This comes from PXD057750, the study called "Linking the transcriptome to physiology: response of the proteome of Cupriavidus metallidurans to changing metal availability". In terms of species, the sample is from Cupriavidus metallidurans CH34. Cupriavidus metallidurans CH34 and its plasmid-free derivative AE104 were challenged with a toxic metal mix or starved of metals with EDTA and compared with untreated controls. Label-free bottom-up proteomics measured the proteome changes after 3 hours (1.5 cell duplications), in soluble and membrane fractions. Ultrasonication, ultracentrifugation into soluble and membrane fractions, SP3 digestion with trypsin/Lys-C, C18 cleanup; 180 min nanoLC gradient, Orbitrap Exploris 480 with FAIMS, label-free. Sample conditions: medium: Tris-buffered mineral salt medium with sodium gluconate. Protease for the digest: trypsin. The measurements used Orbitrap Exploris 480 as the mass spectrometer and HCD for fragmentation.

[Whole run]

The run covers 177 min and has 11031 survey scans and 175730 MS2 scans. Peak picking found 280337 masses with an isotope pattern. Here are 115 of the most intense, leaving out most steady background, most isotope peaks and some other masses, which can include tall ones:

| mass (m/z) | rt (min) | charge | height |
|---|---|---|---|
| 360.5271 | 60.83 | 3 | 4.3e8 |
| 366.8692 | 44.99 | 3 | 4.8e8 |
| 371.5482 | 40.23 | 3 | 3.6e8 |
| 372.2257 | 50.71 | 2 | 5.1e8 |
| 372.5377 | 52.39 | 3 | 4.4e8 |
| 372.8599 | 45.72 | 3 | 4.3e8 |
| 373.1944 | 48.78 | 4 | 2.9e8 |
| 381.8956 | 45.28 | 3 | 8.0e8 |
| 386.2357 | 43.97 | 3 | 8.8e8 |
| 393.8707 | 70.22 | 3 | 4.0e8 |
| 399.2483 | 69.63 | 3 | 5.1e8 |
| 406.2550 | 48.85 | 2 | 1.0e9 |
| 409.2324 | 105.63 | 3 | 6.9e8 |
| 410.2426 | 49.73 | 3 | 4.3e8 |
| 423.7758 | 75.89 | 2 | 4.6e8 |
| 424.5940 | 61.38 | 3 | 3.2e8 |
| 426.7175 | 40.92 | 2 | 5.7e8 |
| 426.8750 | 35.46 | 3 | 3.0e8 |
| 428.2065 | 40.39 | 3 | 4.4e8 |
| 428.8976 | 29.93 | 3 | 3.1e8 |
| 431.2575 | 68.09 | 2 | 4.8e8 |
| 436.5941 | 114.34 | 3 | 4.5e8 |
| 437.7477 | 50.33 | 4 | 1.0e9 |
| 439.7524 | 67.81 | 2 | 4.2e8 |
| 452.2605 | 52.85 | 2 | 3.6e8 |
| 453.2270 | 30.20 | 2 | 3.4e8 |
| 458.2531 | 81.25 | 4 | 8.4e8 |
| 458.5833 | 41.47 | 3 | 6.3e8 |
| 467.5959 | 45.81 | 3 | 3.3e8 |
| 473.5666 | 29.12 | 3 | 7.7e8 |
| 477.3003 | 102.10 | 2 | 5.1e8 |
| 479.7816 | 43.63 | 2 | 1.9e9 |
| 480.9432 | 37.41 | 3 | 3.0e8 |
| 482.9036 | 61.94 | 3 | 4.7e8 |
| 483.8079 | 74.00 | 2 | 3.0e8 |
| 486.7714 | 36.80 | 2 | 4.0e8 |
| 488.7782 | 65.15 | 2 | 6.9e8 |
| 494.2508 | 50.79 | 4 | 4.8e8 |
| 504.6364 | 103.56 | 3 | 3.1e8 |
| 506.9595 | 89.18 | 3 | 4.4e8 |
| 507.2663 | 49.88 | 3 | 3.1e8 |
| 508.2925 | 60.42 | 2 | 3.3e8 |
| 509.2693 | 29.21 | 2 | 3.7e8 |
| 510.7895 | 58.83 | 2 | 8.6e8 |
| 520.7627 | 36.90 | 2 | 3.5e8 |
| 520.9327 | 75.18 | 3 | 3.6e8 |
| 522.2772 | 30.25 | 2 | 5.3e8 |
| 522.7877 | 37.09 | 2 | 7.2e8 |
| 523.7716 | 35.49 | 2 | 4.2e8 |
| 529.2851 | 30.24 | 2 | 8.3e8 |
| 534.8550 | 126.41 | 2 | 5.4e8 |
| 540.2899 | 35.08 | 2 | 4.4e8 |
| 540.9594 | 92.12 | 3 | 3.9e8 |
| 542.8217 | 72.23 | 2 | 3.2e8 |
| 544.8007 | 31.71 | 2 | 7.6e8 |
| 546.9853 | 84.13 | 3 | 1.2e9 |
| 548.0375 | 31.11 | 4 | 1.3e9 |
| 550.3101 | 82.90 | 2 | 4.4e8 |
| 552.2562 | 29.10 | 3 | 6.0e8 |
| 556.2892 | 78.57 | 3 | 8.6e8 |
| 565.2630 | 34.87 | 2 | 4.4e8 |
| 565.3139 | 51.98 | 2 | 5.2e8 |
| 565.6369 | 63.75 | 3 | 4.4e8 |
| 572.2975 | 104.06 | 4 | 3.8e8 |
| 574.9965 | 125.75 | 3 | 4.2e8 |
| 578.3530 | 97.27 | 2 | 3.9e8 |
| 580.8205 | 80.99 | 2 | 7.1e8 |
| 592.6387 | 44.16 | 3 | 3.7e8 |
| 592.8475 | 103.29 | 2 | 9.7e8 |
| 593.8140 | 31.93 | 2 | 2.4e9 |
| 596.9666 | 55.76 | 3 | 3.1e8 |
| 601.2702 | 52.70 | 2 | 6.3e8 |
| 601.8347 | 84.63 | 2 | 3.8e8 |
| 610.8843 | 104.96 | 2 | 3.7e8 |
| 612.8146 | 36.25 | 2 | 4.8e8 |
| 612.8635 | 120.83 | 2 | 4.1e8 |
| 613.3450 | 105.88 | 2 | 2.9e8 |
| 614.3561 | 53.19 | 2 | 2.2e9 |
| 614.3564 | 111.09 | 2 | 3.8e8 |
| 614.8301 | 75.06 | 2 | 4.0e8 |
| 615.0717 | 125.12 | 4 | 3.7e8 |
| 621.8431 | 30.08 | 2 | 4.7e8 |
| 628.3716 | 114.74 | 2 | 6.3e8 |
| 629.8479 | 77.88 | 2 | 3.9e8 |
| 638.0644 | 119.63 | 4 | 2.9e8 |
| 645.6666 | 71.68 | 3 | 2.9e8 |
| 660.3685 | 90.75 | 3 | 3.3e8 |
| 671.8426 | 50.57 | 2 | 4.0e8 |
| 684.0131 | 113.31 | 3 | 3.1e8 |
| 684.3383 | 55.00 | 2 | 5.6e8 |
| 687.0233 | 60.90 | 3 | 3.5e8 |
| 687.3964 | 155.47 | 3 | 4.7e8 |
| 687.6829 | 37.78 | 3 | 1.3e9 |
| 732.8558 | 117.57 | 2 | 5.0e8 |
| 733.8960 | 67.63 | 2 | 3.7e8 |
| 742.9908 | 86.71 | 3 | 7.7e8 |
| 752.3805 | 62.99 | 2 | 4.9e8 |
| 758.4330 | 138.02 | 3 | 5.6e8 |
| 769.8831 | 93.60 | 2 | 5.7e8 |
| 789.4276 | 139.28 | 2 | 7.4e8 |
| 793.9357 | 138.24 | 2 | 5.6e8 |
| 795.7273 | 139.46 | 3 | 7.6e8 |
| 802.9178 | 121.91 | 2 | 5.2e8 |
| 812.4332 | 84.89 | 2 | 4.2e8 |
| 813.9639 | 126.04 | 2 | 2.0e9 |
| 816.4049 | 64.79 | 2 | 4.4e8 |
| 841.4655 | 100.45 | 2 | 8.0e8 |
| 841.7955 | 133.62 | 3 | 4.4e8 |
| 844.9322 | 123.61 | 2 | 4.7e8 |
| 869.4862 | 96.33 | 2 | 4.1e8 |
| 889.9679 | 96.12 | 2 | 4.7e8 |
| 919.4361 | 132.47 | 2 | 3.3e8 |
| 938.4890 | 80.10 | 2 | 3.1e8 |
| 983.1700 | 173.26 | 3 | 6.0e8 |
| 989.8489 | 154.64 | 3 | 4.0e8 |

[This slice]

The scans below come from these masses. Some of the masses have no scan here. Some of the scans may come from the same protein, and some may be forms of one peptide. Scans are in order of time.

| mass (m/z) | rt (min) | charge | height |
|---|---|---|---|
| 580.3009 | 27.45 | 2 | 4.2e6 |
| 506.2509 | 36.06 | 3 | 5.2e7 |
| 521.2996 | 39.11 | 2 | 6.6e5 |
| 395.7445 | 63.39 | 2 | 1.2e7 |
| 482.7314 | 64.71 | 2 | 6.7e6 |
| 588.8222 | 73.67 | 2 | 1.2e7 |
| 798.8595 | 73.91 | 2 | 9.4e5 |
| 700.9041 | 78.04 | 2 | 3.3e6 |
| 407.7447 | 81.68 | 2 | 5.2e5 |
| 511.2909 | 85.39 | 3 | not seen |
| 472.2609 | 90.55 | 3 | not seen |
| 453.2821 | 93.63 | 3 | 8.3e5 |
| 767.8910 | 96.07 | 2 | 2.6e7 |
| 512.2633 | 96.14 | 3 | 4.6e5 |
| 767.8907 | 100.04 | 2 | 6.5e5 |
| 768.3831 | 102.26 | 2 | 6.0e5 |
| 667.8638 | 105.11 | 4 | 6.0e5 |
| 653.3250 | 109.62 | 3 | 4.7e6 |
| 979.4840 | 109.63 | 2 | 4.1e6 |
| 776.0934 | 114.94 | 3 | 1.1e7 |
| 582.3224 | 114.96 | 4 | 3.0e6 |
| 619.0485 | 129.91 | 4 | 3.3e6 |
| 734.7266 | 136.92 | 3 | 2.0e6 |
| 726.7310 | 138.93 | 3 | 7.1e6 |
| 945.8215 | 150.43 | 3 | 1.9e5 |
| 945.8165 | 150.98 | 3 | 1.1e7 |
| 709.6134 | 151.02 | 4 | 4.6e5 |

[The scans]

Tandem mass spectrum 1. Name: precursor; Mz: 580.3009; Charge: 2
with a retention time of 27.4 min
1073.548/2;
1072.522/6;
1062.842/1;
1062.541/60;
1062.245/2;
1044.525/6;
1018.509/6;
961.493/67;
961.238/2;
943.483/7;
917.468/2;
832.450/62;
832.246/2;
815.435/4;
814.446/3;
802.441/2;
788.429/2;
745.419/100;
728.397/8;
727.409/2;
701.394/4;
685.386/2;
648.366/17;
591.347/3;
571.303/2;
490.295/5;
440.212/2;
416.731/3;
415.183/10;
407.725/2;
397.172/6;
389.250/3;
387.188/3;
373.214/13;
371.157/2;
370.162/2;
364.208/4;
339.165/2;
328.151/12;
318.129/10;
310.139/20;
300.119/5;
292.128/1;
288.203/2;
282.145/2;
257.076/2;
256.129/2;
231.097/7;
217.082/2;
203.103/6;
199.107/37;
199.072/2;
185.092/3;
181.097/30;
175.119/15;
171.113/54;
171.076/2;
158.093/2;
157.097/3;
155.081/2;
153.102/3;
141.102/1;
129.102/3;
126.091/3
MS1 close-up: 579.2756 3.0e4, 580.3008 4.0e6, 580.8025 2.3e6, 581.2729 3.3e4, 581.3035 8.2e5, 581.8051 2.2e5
Peak labels: {"175.119": "y_1 +R", "288.203": "y_2 +L", "389.250": "y_3 +T", "490.295": "y_4 +T", "591.347": "y_5 +T", "648.366": "y_6 +G", "745.419": "y_7 +P", "373.214": "y_7^2", "832.450": "y_8 +S", "416.731": "y_8^2", "961.493": "y_9 +E", "1062.541": "y_10 +T", "199.107": "b_2 +PT", "328.151": "b_3 +E", "415.183": "b_4 +S", "158.093": "y_1-NH3", "727.409": "y_7-H2O", "728.397": "y_7-NH3", "364.208": "y_7-H2O^2", "814.446": "y_8-H2O", "407.725": "y_8-H2O^2", "943.483": "y_9-H2O", "1044.525": "y_10-H2O", "181.097": "b_2-H2O", "310.139": "b_3-H2O", "397.172": "b_4-H2O", "171.113": "a_2", "387.188": "a_4", "155.081": "int PG", "157.097": "int SP-CO", "185.092": "int SP", "199.072": "int ES-H2O", "203.103": "int TT", "217.082": "int ES", "231.097": "int TE", "256.129": "int PGT", "300.119": "int TES-H2O", "318.129": "int TES", "371.157": "int ESPG"}
Match: PTESPGTTTLR
Estimated confidence: near certain
Protein: Ribosomal RNA small subunit methyltransferase H (rsmH, Q1LIL8)

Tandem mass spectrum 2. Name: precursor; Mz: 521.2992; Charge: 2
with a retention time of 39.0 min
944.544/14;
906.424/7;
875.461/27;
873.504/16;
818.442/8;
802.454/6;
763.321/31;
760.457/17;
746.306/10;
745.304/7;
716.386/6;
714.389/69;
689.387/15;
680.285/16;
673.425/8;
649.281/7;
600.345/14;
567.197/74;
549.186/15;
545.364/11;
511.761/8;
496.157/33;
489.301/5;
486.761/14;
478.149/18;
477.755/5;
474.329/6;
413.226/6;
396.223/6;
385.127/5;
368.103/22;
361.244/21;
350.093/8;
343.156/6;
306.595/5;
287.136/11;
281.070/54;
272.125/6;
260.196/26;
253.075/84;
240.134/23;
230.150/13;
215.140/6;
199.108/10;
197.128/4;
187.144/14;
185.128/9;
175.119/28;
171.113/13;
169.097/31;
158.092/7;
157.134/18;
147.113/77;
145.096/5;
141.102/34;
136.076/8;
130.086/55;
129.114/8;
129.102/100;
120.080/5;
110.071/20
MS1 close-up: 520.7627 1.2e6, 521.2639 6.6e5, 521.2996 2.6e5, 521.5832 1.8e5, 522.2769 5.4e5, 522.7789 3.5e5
Peak labels: {"147.113": "y_1 +K", "260.196": "y_2 +I", "361.244": "y_3 +T", "489.301": "y_5 +AG", "689.387": "y_7 +AE", "873.504": "y_9 +AI", "944.544": "y_10 +A", "169.097": "b_2 +PA", "240.134": "b_3 +A", "129.102": "y_1-H2O", "130.086": "y_1-NH3", "141.102": "a_2", "272.125": "int AEA"}
Match: PAAIAEAGTIK
Estimated confidence: near certain
Protein: Ribosomal RNA small subunit methyltransferase H (rsmH, Q1LIL8)

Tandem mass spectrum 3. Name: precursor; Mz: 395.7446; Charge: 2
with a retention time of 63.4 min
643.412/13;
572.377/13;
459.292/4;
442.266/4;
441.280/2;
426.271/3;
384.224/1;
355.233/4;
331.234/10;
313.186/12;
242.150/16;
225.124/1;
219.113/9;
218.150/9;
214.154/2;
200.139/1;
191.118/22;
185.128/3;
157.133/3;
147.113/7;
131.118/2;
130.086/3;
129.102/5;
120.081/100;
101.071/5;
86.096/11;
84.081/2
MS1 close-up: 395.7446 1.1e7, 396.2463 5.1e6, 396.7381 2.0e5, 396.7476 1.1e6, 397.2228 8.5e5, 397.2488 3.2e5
Peak labels: {"147.113": "y_1 +K", "218.150": "y_2 +A", "331.234": "y_3 +I", "459.292": "y_4 +Q", "572.377": "y_5 +L", "643.412": "y_6 +A", "219.113": "b_2 +FA", "129.102": "y_1-H2O", "130.086": "y_1-NH3", "200.139": "y_2-H2O", "441.280": "y_4-H2O", "442.266": "y_4-NH3", "191.118": "a_2", "157.133": "int AL-CO", "185.128": "int AL", "214.154": "int LQ-CO", "242.150": "int LQ", "313.186": "int ALQ", "355.233": "int LQI", "426.271": "int ALQI", "84.081": "imm K-NH3", "86.096": "imm L/I", "101.071": "imm Q", "120.081": "imm F"}
Match: FALQIAK
Estimated confidence: near certain
Protein: Ribosomal RNA small subunit methyltransferase H (rsmH, Q1LIL8)

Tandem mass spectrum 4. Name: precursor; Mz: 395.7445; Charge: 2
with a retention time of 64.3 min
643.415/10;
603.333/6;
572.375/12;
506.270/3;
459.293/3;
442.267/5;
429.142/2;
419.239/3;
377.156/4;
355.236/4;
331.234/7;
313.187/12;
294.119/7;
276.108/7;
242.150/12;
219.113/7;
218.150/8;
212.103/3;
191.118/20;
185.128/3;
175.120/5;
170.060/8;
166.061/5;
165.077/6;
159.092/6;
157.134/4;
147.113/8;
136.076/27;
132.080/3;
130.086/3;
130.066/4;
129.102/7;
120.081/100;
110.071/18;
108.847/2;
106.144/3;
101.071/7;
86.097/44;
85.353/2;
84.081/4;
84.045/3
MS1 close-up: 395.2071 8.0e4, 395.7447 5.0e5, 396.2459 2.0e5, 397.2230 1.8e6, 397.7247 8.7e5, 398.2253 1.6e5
Same precursor as scan 3. Recurring here: scan 3's b_2, y_1, y_2, y_3, y_4, y_5 and y_6.
Peak labels: {"147.113": "y_1 +K", "218.150": "y_2 +A", "331.234": "y_3 +I", "459.293": "y_4 +Q", "572.375": "y_5 +L", "643.415": "y_6 +A", "219.113": "b_2 +FA", "129.102": "y_1-H2O", "130.086": "y_1-NH3", "442.267": "y_4-NH3", "191.118": "a_2", "157.134": "int AL-CO", "185.128": "int AL", "242.150": "int LQ", "313.187": "int ALQ", "355.236": "int LQI", "84.045": "imm Q-NH3", "84.081": "imm K-NH3", "86.097": "imm L/I", "101.071": "imm Q", "120.081": "imm F"}
Match: FALQIAK
Estimated confidence: near certain
Protein: Ribosomal RNA small subunit methyltransferase H (rsmH, Q1LIL8)

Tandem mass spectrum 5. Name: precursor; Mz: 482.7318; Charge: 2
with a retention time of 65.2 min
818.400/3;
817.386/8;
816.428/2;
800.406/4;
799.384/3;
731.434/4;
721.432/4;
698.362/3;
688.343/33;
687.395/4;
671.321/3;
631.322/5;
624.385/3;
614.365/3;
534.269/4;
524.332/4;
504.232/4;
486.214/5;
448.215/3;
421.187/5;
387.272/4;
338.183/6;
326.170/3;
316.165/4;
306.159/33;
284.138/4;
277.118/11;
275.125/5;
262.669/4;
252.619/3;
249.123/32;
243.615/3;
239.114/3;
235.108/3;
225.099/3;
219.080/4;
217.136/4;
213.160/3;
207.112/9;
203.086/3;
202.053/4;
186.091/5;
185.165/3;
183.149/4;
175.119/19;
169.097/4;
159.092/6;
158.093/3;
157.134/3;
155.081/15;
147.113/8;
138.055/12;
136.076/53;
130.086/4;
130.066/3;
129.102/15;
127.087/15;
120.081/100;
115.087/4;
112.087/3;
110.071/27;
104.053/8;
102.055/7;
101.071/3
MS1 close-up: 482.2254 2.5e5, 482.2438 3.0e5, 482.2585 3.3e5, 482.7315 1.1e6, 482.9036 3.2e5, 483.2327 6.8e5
Peak labels: {"175.119": "y_1 +R", "306.159": "y_2 +M", "421.187": "y_3 +D", "534.269": "y_4 +L", "631.322": "y_5 +P", "316.165": "y_5^2", "688.343": "y_6 +G", "817.386": "y_7 +E", "277.118": "b_2 +FE", "158.093": "y_1-NH3", "671.321": "y_6-NH3", "249.123": "a_2", "127.087": "int GP-CO", "155.081": "int GP", "326.170": "int PLD", "102.055": "imm E", "104.053": "imm M", "112.087": "imm R-NH3", "120.081": "imm F"}
Match: FEGPLDMR
Estimated confidence: near certain
Protein: Ribosomal RNA small subunit methyltransferase H (rsmH, Q1LIL8)

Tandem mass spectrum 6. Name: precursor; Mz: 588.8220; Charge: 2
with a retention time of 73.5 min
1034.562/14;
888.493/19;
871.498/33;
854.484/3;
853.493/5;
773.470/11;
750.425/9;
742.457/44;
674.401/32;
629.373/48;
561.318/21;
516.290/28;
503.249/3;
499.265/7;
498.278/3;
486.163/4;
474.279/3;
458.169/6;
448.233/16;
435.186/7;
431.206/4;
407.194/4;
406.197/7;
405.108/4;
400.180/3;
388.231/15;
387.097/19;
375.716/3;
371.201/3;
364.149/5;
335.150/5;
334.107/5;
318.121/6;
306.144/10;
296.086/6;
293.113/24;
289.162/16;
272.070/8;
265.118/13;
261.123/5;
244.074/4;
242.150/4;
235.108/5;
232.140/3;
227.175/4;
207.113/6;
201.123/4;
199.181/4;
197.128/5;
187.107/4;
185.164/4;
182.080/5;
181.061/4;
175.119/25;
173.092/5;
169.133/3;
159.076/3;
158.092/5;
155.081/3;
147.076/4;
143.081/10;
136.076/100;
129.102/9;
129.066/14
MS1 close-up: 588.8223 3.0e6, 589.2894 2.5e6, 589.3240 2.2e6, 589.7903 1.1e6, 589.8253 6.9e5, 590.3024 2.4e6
Peak labels: {"175.119": "y_1 +R", "232.140": "y_2 +G", "289.162": "y_3 +G", "388.231": "y_4 +V", "516.290": "y_5 +Q", "629.373": "y_6 +L", "742.457": "y_7 +L", "871.498": "y_8 +E", "1034.562": "y_9 +Y", "143.081": "b_2 +AA", "306.144": "b_3 +Y", "435.186": "b_4 +E", "158.092": "y_1-NH3", "371.201": "y_4-NH3", "499.265": "y_5-NH3", "853.493": "y_8-H2O", "407.194": "a_4", "199.181": "int LL-CO", "207.113": "int AY-CO", "227.175": "int LL", "235.108": "int AY", "242.150": "int LQ", "265.118": "int YE-CO", "293.113": "int YE", "364.149": "int AYE", "406.197": "int YEL", "136.076": "imm Y"}
Match: AAYELLQVGGR
Estimated confidence: near certain
Protein: Ribosomal RNA small subunit methyltransferase H (rsmH, Q1LIL8)
Likely also present: EC[+57.0215]DVLILC[+57.0215]R, 2+, precursor 589.29. Ions: y_2 335.150, b_3 405.108, y_3 448.233, y_4 561.318, y_5 674.401, y_6 773.470, y_7 888.493

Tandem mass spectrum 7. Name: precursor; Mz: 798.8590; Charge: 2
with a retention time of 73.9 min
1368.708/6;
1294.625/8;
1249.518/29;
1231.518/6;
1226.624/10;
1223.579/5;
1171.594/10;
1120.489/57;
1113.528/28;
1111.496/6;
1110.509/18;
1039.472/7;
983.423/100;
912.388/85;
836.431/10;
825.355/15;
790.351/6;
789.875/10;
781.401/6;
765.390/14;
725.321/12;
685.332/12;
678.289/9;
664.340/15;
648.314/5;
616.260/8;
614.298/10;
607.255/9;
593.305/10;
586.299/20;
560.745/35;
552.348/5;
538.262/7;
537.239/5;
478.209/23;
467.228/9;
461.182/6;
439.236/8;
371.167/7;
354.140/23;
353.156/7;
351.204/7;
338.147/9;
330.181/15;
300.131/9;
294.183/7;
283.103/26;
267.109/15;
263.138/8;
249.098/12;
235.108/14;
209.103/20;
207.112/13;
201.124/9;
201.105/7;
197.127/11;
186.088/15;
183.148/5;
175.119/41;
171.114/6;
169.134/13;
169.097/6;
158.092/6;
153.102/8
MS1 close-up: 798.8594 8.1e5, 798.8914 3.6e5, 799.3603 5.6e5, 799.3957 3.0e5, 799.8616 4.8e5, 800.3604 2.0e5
Peak labels: {"175.119": "y_1 +R", "478.209": "y_4 +MGD", "607.255": "y_5 +E", "678.289": "y_6 +A", "825.355": "y_7 +F", "912.388": "y_8 +S", "983.423": "y_9 +A", "1120.489": "y_10 +H", "560.745": "y_10^2", "1249.518": "y_11 +E", "725.321": "y_13^2 +SI", "235.108": "b_2 +FS", "614.298": "b_5 +IEH", "685.332": "b_6 +A", "158.092": "y_1-NH3", "461.182": "y_4-NH3", "1231.518": "y_11-H2O", "616.260": "y_11-H2O^2", "330.181": "b_3-H2O", "207.112": "a_2", "586.299": "a_5", "790.351": "p-NH3^2", "201.124": "int SI", "209.103": "int HA", "249.098": "int EH-H2O", "267.109": "int EH", "338.147": "int EHA", "467.228": "int SIEH"}
Match: FSIEHASFAEMGDR
Estimated confidence: near certain
Protein: Ribosomal RNA small subunit methyltransferase H (rsmH, Q1LIL8)

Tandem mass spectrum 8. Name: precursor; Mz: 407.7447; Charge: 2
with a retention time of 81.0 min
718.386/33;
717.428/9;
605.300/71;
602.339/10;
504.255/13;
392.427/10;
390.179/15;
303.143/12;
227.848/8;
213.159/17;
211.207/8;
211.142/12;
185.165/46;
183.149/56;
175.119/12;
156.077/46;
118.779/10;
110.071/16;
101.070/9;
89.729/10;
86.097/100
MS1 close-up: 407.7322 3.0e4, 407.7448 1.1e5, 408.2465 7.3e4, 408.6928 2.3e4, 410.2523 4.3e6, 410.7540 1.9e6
Peak labels: {"156.077": "y_1 +H", "303.143": "y_2 +F", "390.179": "y_3 +S", "602.339": "y_5 +VI", "213.159": "b_2 +LV", "185.165": "a_2", "86.097": "imm L/I", "110.071": "imm H"}
Match: LVVISFH
Estimated confidence: very likely
Protein: Ribosomal RNA small subunit methyltransferase H (rsmH, Q1LIL8)

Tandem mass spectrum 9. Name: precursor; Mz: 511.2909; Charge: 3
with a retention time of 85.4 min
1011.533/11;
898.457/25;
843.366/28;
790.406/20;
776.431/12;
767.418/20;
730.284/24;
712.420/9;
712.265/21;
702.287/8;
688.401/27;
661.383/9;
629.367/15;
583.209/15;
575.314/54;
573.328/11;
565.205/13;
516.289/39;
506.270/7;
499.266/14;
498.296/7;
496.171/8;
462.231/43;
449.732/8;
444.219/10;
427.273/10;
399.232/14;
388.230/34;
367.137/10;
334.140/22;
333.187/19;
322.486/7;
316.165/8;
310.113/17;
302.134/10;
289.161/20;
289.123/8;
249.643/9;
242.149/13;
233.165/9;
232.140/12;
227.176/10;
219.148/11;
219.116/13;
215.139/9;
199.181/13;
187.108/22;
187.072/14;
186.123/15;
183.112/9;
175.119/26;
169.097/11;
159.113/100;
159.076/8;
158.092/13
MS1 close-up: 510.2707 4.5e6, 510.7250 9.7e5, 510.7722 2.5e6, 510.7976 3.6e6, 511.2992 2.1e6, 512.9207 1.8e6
Peak labels: {"175.119": "y_1 +R", "232.140": "y_2 +G", "289.161": "y_3 +G", "388.230": "y_4 +V", "516.289": "y_5 +Q", "629.367": "y_6 +L", "427.273": "b_4", "498.296": "b_5 +A", "790.406": "b_7 +YE", "158.092": "y_1-NH3", "499.266": "y_5-NH3"}
Match: [+57.0215]-GLKAAYELLQVGGR
Estimated confidence: toss-up
Could also be: GLK[+57.0215]AAYELLQVGGR [long shot]
Protein: Ribosomal RNA small subunit methyltransferase H (rsmH, Q1LIL8), if the peptide is right

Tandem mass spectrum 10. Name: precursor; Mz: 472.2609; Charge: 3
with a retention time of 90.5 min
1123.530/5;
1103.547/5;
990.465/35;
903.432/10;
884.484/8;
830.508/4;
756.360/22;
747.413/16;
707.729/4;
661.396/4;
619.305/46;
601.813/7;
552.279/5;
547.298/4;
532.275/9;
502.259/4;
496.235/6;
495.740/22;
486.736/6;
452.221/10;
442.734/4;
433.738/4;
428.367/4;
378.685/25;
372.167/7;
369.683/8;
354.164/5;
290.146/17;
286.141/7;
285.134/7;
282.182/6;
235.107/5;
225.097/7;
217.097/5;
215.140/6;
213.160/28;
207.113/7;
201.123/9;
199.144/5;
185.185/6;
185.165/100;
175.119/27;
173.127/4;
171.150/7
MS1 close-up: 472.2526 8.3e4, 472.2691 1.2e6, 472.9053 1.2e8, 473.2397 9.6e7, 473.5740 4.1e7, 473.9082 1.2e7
Compared with scan 8, the neutral mass is about 600.29 Da heavier. Recurring here: that scan's b_2. Shifted by that mass: scan 8's y_1 to 756.360 (y_6 here), y_2 to 903.432 (y_7 here), y_3 to 990.465 (y_8 here).
Peak labels: {"175.119": "y_1 +R", "290.146": "y_2 +D", "532.275": "y_4 +LE", "619.305": "y_5 +S", "756.360": "y_6 +H", "378.685": "y_6^2", "903.432": "y_7 +F", "452.221": "y_7^2", "990.465": "y_8 +S", "495.740": "y_8^2", "1103.547": "y_9 +I", "552.279": "y_9^2", "601.813": "y_10^2 +V", "213.160": "b_2 +LV", "369.683": "y_6-H2O^2", "486.736": "y_8-H2O^2", "185.165": "a_2", "171.150": "int VV-CO", "173.127": "int IS-CO", "199.144": "int VV", "201.123": "int IS", "207.113": "int SF-CO", "217.097": "int SF-H2O", "225.097": "int HS", "235.107": "int SF", "285.134": "int FH", "372.167": "int SFH"}
Match: LVVISFHSLEDR
Estimated confidence: near certain
Protein: Ribosomal RNA small subunit methyltransferase H (rsmH, Q1LIL8)

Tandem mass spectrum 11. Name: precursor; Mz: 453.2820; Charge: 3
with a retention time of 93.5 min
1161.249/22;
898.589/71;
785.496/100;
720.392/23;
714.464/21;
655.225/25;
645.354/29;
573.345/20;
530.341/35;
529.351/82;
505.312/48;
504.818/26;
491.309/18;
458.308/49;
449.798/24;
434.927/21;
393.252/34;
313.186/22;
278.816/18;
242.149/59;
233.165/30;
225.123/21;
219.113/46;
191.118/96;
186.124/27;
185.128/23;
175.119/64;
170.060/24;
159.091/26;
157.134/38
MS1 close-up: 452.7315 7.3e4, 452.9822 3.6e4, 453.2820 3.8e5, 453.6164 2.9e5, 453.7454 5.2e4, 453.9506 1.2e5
Compared with scan 3, this peptide measures about 567.35 Da heavier. Recurring here: that scan's b_2. Shifted by that mass: scan 3's y_1 to 714.464 (y_6 here), y_2 to 785.496 (y_7 here), y_3 to 898.589 (y_8 here).
Peak labels: {"175.119": "y_1 +R", "458.308": "y_4 +IVA", "529.351": "y_5 +A", "714.464": "y_6 +K[+57.0215]", "785.496": "y_7 +A", "393.252": "y_7^2", "898.589": "y_8 +I", "449.798": "y_8^2", "219.113": "b_2 +FA", "573.345": "b_5 +LQI", "505.312": "y_9-NH3^2", "191.118": "a_2", "157.134": "int AL-CO", "185.128": "int AL", "242.149": "int LQ", "313.186": "int ALQ"}
Match: FALQIAK[+57.0215]AIVAR
Estimated confidence: very likely
Protein: Ribosomal RNA small subunit methyltransferase H (rsmH, Q1LIL8)

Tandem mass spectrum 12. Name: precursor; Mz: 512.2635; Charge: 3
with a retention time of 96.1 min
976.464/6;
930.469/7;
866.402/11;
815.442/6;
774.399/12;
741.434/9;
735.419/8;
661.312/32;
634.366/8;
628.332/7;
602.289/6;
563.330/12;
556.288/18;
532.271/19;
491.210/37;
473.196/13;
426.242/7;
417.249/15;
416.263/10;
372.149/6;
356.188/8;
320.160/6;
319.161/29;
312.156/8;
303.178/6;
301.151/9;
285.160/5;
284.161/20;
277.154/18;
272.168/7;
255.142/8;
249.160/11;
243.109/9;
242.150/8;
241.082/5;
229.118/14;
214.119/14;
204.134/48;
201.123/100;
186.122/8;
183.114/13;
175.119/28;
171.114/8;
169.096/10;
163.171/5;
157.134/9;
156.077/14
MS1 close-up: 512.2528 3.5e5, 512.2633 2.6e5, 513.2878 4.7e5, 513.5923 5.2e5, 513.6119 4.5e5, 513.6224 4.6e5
Peak labels: {"175.119": "y_1 +R", "417.249": "y_3 +LE", "532.271": "y_4 +D", "661.312": "y_5 +E", "774.399": "y_6 +L", "277.154": "b_2 +IY", "249.160": "a_2"}
Match: IYINQELEDLER
Estimated confidence: near certain
Protein: Ribosomal RNA small subunit methyltransferase H (rsmH, Q1LIL8)

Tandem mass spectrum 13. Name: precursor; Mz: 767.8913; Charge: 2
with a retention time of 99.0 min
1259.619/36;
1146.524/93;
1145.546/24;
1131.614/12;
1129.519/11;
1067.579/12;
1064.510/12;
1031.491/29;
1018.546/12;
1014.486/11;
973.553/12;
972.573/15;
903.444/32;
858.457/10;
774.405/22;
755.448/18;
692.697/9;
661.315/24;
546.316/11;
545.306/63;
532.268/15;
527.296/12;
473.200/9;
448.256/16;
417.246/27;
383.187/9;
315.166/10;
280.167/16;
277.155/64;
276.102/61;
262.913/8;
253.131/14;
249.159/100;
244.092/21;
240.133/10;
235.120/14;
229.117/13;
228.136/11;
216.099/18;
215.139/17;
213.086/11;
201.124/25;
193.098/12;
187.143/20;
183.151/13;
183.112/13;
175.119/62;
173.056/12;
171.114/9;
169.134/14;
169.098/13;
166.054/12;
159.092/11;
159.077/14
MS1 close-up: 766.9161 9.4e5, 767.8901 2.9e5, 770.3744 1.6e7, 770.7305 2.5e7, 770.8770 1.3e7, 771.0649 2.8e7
The same neutral mass as scan 12, in a different charge state, but 3 min later. Recurring here: scan 12's b_2, y_1, y_3, y_4, y_5 and y_6.
Peak labels: {"175.119": "y_1 +R", "417.246": "y_3 +LE", "532.268": "y_4 +D", "661.315": "y_5 +E", "774.405": "y_6 +L", "903.444": "y_7 +E", "1031.491": "y_8 +Q", "1145.546": "y_9 +N", "277.155": "b_2 +IY", "1014.486": "y_8-NH3", "249.159": "a_2"}
Match: IYINQELEDLER
Estimated confidence: near certain
Protein: Ribosomal RNA small subunit methyltransferase H (rsmH, Q1LIL8)

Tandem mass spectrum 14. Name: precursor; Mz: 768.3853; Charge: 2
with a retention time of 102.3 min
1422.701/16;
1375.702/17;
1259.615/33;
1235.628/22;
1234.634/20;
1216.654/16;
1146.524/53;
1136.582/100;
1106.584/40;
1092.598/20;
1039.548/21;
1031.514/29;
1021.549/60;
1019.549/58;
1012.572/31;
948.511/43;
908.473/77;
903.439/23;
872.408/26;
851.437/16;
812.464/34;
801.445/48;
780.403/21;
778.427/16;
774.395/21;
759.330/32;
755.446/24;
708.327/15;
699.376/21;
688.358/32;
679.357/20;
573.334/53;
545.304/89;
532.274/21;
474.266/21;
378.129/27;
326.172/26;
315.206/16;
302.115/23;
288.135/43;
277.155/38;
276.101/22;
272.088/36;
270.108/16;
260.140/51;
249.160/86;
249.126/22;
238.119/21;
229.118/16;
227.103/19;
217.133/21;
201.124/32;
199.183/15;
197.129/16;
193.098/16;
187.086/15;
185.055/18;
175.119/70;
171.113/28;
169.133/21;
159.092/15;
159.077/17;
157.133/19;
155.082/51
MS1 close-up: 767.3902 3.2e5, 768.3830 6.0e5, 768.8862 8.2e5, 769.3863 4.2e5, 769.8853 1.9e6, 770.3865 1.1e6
Against scan 12, the neutral mass is about 0.99 Da heavier. Recurring here: that scan's b_2, y_1, y_4 and y_6.
Peak labels: {"175.119": "y_1 +R", "532.274": "y_4 +DLE", "774.395": "y_6 +LE", "903.439": "y_7 +E", "1031.514": "y_8 +Q", "1146.524": "y_9 +N[+0.9840]", "1259.615": "y_10 +I", "1422.701": "y_11 +Y", "277.155": "b_2 +IY", "249.160": "a_2"}
Match: IYIN[+0.9840]QELEDLER
Estimated confidence: very likely
Protein: Ribosomal RNA small subunit methyltransferase H (rsmH, Q1LIL8)

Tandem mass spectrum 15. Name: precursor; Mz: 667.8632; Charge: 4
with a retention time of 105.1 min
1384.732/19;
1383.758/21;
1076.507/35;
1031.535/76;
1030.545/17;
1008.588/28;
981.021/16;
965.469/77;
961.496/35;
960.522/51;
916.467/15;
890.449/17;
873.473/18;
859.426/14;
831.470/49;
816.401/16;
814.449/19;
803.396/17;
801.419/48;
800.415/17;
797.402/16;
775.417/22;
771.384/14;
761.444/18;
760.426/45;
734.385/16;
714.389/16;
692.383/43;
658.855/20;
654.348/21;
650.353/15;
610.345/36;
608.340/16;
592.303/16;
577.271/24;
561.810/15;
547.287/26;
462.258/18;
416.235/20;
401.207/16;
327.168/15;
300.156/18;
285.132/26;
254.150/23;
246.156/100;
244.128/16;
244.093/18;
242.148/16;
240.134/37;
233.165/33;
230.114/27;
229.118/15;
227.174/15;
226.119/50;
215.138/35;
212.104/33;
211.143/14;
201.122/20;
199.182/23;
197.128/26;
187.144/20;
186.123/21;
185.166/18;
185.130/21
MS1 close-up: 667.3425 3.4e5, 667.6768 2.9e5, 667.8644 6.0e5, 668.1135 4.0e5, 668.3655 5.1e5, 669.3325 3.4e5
Peak labels: {"246.156": "y_2 +AR", "760.426": "y_7", "254.150": "y_7^3", "831.470": "y_8 +A", "416.235": "y_8^2", "960.522": "y_9 +E", "1031.535": "y_10 +A", "608.340": "y_12^2 +AI", "1383.758": "y_14 +PA", "692.383": "y_14^2", "610.345": "b_7", "814.449": "y_8-NH3", "212.104": "int AGT-H2O", "226.119": "int GPA", "230.114": "int AGT", "240.134": "int PAA", "327.168": "int PAGT"}
Match: LGPAGTLVAFDKDPAAIAEAGTIKDAR
Estimated confidence: very likely
Protein: Ribosomal RNA small subunit methyltransferase H (rsmH, Q1LIL8)

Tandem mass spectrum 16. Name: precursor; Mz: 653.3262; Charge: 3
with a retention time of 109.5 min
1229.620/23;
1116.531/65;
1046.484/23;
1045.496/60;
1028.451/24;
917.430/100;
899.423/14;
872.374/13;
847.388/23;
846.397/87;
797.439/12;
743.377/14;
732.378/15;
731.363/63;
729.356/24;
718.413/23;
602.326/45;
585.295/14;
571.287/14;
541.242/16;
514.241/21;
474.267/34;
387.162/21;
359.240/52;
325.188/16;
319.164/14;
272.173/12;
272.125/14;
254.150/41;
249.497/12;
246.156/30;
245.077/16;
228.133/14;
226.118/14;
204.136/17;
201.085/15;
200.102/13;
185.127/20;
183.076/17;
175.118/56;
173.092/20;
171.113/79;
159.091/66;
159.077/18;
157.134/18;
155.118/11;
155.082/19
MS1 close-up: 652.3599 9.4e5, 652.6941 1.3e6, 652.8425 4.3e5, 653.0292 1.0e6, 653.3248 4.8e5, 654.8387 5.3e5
Peak labels: {"175.118": "y_1 +R", "246.156": "y_2 +A", "359.240": "y_3 +I", "474.267": "y_4 +D", "602.326": "y_5 +Q", "731.363": "y_6 +E", "846.397": "y_7 +D", "917.430": "y_8 +A", "1045.496": "y_9 +Q", "1116.531": "y_10 +A", "1229.620": "y_11 +L", "171.113": "b_2 +GI", "729.356": "b_7", "585.295": "y_5-NH3", "899.423": "y_8-H2O", "514.241": "y_9-H2O^2", "254.150": "b_3-H2O", "325.188": "b_4-H2O", "155.082": "int TA-H2O", "157.134": "int LA-CO", "173.092": "int TA", "183.076": "int AE-H2O", "185.127": "int LA", "200.102": "int AQ", "201.085": "int AE", "245.077": "int DE", "272.125": "int AAE", "159.091": "imm W"}
Match: GITAAEWLAQADEQDIAR
Estimated confidence: near certain
Protein: Ribosomal RNA small subunit methyltransferase H (rsmH, Q1LIL8)

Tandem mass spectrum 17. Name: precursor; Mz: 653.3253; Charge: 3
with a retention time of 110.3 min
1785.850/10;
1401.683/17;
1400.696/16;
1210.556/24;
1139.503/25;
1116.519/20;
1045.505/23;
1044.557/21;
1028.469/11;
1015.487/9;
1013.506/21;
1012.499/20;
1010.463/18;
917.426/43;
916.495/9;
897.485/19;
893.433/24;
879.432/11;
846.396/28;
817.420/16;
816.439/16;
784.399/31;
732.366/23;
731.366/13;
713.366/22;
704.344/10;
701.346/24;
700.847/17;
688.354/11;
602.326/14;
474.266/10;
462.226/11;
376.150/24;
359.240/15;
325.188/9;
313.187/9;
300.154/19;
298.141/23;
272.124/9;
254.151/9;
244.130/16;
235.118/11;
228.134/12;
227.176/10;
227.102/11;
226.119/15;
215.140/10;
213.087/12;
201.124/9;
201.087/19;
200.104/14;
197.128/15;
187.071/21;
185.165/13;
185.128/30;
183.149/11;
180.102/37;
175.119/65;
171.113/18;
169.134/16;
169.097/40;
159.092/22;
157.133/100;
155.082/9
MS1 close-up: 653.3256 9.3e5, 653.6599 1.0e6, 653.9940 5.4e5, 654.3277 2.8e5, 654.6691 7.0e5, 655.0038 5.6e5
The same precursor as scan 16. The peaks in common include that scan's y_3, y_4, y_5, y_6, y_7, y_8, y_9 and y_10.
Peak labels: {"175.119": "y_1 +R", "359.240": "y_3 +IA", "474.266": "y_4 +D", "602.326": "y_5 +Q", "731.366": "y_6 +E", "846.396": "y_7 +D", "917.426": "y_8 +A", "1045.505": "y_9 +Q", "1116.519": "y_10 +A", "171.113": "b_2 +GI", "713.366": "y_6-H2O", "1028.469": "y_9-NH3", "254.151": "b_3-H2O", "325.188": "b_4-H2O", "1210.556": "b_12-NH3", "226.119": "int TAA-H2O", "244.130": "int TAA", "272.124": "int AAE", "300.154": "int DIA", "313.187": "int LAQ", "159.092": "imm W"}
Match: GITAAEWLAQADEQDIAR
Estimated confidence: near certain
Protein: Ribosomal RNA small subunit methyltransferase H (rsmH, Q1LIL8)

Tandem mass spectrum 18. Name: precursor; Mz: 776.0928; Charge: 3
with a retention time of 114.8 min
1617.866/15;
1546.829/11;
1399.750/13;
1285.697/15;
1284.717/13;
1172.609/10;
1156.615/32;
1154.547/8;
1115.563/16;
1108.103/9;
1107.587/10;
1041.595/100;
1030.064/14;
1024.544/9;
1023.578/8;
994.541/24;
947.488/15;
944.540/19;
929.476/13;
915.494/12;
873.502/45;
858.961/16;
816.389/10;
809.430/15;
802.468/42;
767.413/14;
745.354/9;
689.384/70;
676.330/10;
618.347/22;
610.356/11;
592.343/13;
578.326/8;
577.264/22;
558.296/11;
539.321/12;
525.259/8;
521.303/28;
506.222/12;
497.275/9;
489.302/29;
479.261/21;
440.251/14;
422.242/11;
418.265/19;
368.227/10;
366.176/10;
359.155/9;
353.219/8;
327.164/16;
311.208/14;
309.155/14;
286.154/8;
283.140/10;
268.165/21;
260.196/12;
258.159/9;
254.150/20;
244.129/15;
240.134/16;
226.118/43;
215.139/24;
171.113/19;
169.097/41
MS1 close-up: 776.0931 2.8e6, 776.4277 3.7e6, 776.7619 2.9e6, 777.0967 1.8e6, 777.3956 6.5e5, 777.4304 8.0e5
Compared with scan 15, the neutral mass is about 342.17 Da lighter. Recurring here: scan 15's b_7. Shifted by that mass: that scan's y_7 to 418.265 (y_4 here), y_8 to 489.302 (y_5 here), y_9 to 618.347 (y_6 here), y_10 to 689.384 (y_7 here), y_14 to 1041.595 (y_11 here).
Peak labels: {"260.196": "y_2 +IK", "418.265": "y_4 +GT", "489.302": "y_5 +A", "618.347": "y_6 +E", "689.384": "y_7 +A", "802.468": "y_8 +I", "873.502": "y_9 +A", "944.540": "y_10 +A", "1041.595": "y_11 +P", "521.303": "y_11^2", "1156.615": "y_12 +D", "1284.717": "y_13 +K", "1399.750": "y_14 +D", "1546.829": "y_15 +F", "1617.866": "y_16 +A", "809.430": "y_16^2", "858.961": "y_17^2 +V", "915.494": "y_18^2 +L", "994.541": "y_20^2 +GT", "1030.064": "y_21^2 +A", "171.113": "b_2 +LG", "268.165": "b_3 +P", "497.275": "b_6 +AGT", "610.356": "b_7 +L", "1285.697": "b_13", "1023.578": "y_11-H2O", "479.261": "b_6-H2O", "592.343": "b_7-H2O", "1024.544": "b_11-H2O", "169.097": "int PA", "215.139": "int TL", "226.118": "int GPA", "240.134": "int PAA", "244.129": "int DK", "283.140": "int GPAG", "327.164": "int PAGT", "353.219": "int PAAI", "359.155": "int DKD", "440.251": "int PAGTL", "506.222": "int FDKD", "539.321": "int PAGTLV"}
Match: LGPAGTLVAFDKDPAAIAEAGTIK
Estimated confidence: near certain
Protein: Ribosomal RNA small subunit methyltransferase H (rsmH, Q1LIL8)

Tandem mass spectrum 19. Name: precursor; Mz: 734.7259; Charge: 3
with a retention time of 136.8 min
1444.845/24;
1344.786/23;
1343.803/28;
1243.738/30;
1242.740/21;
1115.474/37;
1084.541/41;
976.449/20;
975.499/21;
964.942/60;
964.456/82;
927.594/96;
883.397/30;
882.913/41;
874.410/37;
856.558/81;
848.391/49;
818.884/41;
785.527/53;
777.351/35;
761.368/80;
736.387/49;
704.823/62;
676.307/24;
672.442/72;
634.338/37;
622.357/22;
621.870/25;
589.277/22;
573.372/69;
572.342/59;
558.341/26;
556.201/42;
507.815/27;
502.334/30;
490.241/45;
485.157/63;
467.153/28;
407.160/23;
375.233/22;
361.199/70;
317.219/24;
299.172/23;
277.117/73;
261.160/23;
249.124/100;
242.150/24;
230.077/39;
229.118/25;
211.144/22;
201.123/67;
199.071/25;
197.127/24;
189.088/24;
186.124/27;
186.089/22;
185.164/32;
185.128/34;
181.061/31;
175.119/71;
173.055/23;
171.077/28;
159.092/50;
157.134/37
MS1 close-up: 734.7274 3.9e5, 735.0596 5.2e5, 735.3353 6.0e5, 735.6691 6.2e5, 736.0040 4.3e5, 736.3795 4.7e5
Peak labels: {"317.219": "y_3 +AVK", "502.334": "y_4 +K[+57.0215]", "573.372": "y_5 +A", "672.442": "y_6 +V", "785.527": "y_7 +L", "856.558": "y_8 +A", "927.594": "y_9 +A", "1242.740": "y_12 +SDL", "621.870": "y_12^2", "1343.803": "y_13 +T", "1444.845": "y_14 +T", "199.071": "b_2-H2O", "485.157": "b_6-H2O", "556.201": "b_7-H2O", "189.088": "a_2", "186.089": "int GGA", "230.077": "int GDG", "242.150": "int GAL", "299.172": "int GGAL", "1243.738": "y_12 13C"}
Match: ESGDGGALATTSDLAALVAK[+57.0215]AVK
Estimated confidence: toss-up
Protein: Ribosomal RNA small subunit methyltransferase H (rsmH, Q1LIL8), if the peptide is right

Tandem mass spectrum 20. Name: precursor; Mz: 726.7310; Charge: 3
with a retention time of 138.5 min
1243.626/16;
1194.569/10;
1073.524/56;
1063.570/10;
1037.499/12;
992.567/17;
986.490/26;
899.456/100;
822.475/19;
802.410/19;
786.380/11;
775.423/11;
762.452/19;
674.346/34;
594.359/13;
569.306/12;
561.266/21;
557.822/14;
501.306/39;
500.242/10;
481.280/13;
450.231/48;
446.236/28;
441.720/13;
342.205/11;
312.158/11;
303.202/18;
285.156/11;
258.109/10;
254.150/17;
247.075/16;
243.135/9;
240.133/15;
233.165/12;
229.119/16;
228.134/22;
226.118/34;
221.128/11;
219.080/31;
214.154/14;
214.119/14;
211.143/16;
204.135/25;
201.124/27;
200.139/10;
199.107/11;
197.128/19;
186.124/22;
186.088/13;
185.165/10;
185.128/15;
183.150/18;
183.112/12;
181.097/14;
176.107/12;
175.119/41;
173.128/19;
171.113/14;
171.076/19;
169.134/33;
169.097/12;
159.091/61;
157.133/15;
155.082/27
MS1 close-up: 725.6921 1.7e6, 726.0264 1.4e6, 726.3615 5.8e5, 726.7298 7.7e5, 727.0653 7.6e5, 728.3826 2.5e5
Peak labels: {"175.119": "y_1 +R", "446.236": "y_4 +EAA", "561.266": "y_5 +D", "674.346": "y_6 +I", "802.410": "y_7 +Q", "899.456": "y_8 +P", "450.231": "y_8^2", "986.490": "y_9 +S", "1073.524": "y_10 +S", "1243.626": "y_12 +GI", "155.082": "b_2 +GP", "254.150": "b_3 +V", "481.280": "b_6 +AGV", "594.359": "b_7 +L", "822.475": "b_9 +LD", "992.567": "b_11 +LG", "441.720": "y_8-NH3^2", "228.134": "int VAG", "342.205": "int LLD"}
Match: GPVAGVLLDLGISSPQIDEAAR
Estimated confidence: near certain
Protein: Ribosomal RNA small subunit methyltransferase H (rsmH, Q1LIL8)

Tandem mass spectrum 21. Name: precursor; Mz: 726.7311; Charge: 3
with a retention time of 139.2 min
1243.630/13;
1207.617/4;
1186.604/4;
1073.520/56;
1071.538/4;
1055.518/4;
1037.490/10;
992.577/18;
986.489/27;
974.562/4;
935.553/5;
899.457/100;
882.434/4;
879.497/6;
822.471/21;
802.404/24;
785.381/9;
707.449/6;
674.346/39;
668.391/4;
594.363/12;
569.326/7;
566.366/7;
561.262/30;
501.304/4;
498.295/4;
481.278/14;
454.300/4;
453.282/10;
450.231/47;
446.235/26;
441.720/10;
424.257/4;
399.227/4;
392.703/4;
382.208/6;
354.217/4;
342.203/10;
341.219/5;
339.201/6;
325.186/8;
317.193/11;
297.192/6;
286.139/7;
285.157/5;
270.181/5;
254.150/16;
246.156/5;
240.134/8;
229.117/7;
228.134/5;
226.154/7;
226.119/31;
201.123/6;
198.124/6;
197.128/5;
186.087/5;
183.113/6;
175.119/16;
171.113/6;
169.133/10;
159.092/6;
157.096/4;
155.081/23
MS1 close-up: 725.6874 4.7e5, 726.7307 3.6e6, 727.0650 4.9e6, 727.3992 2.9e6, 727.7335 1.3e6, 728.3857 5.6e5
The same precursor as scan 20. Recurring here: scan 20's y_5, y_6, y_7, y_8, y_8^2, y_9, y_10 and y_12.
Peak labels: {"175.119": "y_1 +R", "246.156": "y_2 +A", "317.193": "y_3 +A", "446.235": "y_4 +E", "561.262": "y_5 +D", "674.346": "y_6 +I", "802.404": "y_7 +Q", "899.457": "y_8 +P", "450.231": "y_8^2", "986.489": "y_9 +S", "1073.520": "y_10 +S", "1186.604": "y_11 +I", "1243.630": "y_12 +G", "155.081": "b_2 +GP", "254.150": "b_3 +V", "325.186": "b_4 +A", "382.208": "b_5 +G", "481.278": "b_6 +V", "594.363": "b_7 +L", "707.449": "b_8 +L", "822.471": "b_9 +D", "935.553": "b_10 +L", "992.577": "b_11 +G", "785.381": "y_7-NH3", "392.703": "y_7-H2O^2", "882.434": "y_8-NH3", "441.720": "y_8-NH3^2", "1055.518": "y_10-H2O", "974.562": "b_11-H2O", "226.154": "a_3", "297.192": "a_4", "453.282": "a_6", "566.366": "a_7", "157.096": "int GV", "169.133": "int PV-CO", "171.113": "int VA", "183.113": "int IS-H2O", "197.128": "int PV", "198.124": "int PQ-CO", "201.123": "int IS", "226.119": "int PQ", "228.134": "int VAG", "229.117": "int LD", "270.181": "int GVL", "286.139": "int DLG", "339.201": "int PQI", "341.219": "int AGVL", "342.203": "int LLD", "424.257": "int PVAGV"}
Match: GPVAGVLLDLGISSPQIDEAAR
Estimated confidence: near certain
Protein: Ribosomal RNA small subunit methyltransferase H (rsmH, Q1LIL8)

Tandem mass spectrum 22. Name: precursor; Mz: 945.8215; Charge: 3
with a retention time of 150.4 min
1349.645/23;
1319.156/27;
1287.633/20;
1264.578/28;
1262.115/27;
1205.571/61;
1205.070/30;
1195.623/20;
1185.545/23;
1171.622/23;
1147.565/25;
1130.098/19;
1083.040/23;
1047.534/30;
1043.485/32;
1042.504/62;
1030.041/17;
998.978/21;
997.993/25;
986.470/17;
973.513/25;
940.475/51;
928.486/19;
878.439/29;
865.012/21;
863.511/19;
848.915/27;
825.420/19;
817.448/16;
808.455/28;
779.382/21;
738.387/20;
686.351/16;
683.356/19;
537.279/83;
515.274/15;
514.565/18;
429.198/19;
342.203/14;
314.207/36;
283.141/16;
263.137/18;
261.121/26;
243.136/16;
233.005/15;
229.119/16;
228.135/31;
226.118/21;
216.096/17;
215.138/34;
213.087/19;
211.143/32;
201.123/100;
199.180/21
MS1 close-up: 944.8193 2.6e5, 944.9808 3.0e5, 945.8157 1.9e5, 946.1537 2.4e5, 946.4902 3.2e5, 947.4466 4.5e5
Peak labels: {"537.279": "y_5", "1042.504": "y_10", "940.475": "y_17^2", "997.993": "y_18^2 +D", "1047.534": "y_19^2 +V", "1083.040": "y_20^2 +A", "1147.565": "y_21^2 +E", "1205.070": "y_22^2 +D", "201.123": "b_2 +TV", "314.207": "b_3 +L", "342.203": "int LLD", "429.198": "int LDEA", "1205.571": "y_22^2 13C"}
Match: TVLLDEAVDALVWRPDGAYVDGTFGR
Estimated confidence: very likely
Protein: Ribosomal RNA small subunit methyltransferase H (rsmH, Q1LIL8)

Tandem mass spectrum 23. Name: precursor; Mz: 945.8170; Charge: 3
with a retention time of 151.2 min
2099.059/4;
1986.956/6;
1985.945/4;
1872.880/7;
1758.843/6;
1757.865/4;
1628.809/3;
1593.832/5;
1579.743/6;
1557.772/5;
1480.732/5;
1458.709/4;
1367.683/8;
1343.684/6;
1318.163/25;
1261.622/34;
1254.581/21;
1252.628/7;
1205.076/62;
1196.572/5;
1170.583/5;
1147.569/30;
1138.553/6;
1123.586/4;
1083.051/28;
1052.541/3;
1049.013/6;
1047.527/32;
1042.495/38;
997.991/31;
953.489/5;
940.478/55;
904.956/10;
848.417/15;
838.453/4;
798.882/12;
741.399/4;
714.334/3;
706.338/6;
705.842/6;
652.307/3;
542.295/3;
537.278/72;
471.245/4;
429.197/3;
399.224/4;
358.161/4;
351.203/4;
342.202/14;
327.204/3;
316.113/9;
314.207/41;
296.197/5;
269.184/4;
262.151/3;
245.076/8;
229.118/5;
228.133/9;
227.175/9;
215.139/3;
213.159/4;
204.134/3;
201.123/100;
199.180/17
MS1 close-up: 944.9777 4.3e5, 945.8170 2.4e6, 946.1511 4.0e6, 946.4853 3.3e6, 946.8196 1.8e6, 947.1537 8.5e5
The same precursor as scan 22. Recurring here: scan 22's y_5, y_10, y_17^2, y_18^2, y_19^2, y_20^2, y_21^2 and y_22^2.
Peak labels: {"537.278": "y_5", "652.307": "y_6 +D", "1042.495": "y_10", "1254.581": "y_12 +PD", "705.842": "y_13^2 +R", "798.882": "y_14^2 +W", "848.417": "y_15^2 +V", "904.956": "y_16^2 +L", "940.478": "y_17^2 +A", "997.991": "y_18^2 +D", "1047.527": "y_19^2 +V", "1083.051": "y_20^2 +A", "1147.569": "y_21^2 +E", "1205.076": "y_22^2 +D", "1261.622": "y_23^2 +L", "1318.163": "y_24^2 +L", "1367.683": "y_25^2 +V", "201.123": "b_2 +TV", "314.207": "b_3 +L", "1579.743": "y_14-NH3", "1138.553": "y_21-H2O^2", "1196.572": "y_22-NH3^2", "1252.628": "y_23-H2O^2", "296.197": "b_3-H2O", "199.180": "int LL-CO", "213.159": "int VL", "227.175": "int LL", "229.118": "int LD", "245.076": "int DE", "316.113": "int DEA", "342.202": "int LLD", "358.161": "int LDE", "399.224": "int VDAL", "429.197": "int LDEA", "471.245": "int LLDE", "706.338": "y_13^2 13C"}
Match: TVLLDEAVDALVWRPDGAYVDGTFGR
Estimated confidence: near certain
Protein: Ribosomal RNA small subunit methyltransferase H (rsmH, Q1LIL8)

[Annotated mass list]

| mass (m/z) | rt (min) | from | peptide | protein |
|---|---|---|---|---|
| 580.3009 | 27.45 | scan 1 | PTESPGTTTLR | rsmH |
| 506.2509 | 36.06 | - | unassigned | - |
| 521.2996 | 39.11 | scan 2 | PAAIAEAGTIK | rsmH |
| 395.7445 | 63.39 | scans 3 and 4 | FALQIAK | rsmH |
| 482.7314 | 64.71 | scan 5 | FEGPLDMR | rsmH |
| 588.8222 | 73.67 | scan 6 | AAYELLQVGGR | rsmH |
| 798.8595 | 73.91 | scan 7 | FSIEHASFAEMGDR | rsmH |
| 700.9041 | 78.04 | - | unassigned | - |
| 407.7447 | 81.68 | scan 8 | LVVISFH | rsmH |
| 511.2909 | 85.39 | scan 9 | [+57.0215]-GLKAAYELLQVGGR (only a guess) | rsmH, if the peptide is right |
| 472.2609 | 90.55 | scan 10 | LVVISFHSLEDR | rsmH |
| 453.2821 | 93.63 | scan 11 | FALQIAK[+57.0215]AIVAR | rsmH |
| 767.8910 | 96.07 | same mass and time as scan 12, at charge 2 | IYINQELEDLER | rsmH |
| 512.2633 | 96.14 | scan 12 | IYINQELEDLER | rsmH |
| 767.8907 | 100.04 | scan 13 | IYINQELEDLER | rsmH |
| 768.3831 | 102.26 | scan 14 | IYIN[+0.9840]QELEDLER | rsmH |
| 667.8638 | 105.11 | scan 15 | LGPAGTLVAFDKDPAAIAEAGTIKDAR | rsmH |
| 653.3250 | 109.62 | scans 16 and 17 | GITAAEWLAQADEQDIAR | rsmH |
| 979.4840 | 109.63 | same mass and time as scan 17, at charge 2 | GITAAEWLAQADEQDIAR | rsmH |
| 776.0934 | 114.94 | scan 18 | LGPAGTLVAFDKDPAAIAEAGTIK | rsmH |
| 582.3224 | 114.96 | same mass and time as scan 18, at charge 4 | LGPAGTLVAFDKDPAAIAEAGTIK | rsmH |
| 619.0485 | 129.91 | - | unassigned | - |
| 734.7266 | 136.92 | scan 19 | ESGDGGALATTSDLAALVAK[+57.0215]AVK (only a guess) | rsmH, if the peptide is right |
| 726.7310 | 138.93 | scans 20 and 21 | GPVAGVLLDLGISSPQIDEAAR | rsmH |
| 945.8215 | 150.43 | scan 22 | TVLLDEAVDALVWRPDGAYVDGTFGR | rsmH |
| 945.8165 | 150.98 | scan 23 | TVLLDEAVDALVWRPDGAYVDGTFGR | rsmH |
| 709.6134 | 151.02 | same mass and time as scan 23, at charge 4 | TVLLDEAVDALVWRPDGAYVDGTFGR | rsmH |

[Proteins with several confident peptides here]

- Scans 1, 2, 3, 4, 5, 6, 7, 8, 10, 11, 12, 13, 14, 15, 16, 17, 18, 20, 21, 22 and 23: 15 peptides of Ribosomal RNA small subunit methyltransferase H (rsmH, Q1LIL8). These scans cover residues 3-13, 16-41, 52-92, 97-118, 124-131, 137-154, 164-175, 218-229 and 233-255 of its 325 residues. Scans 9 and 19 may belong here too.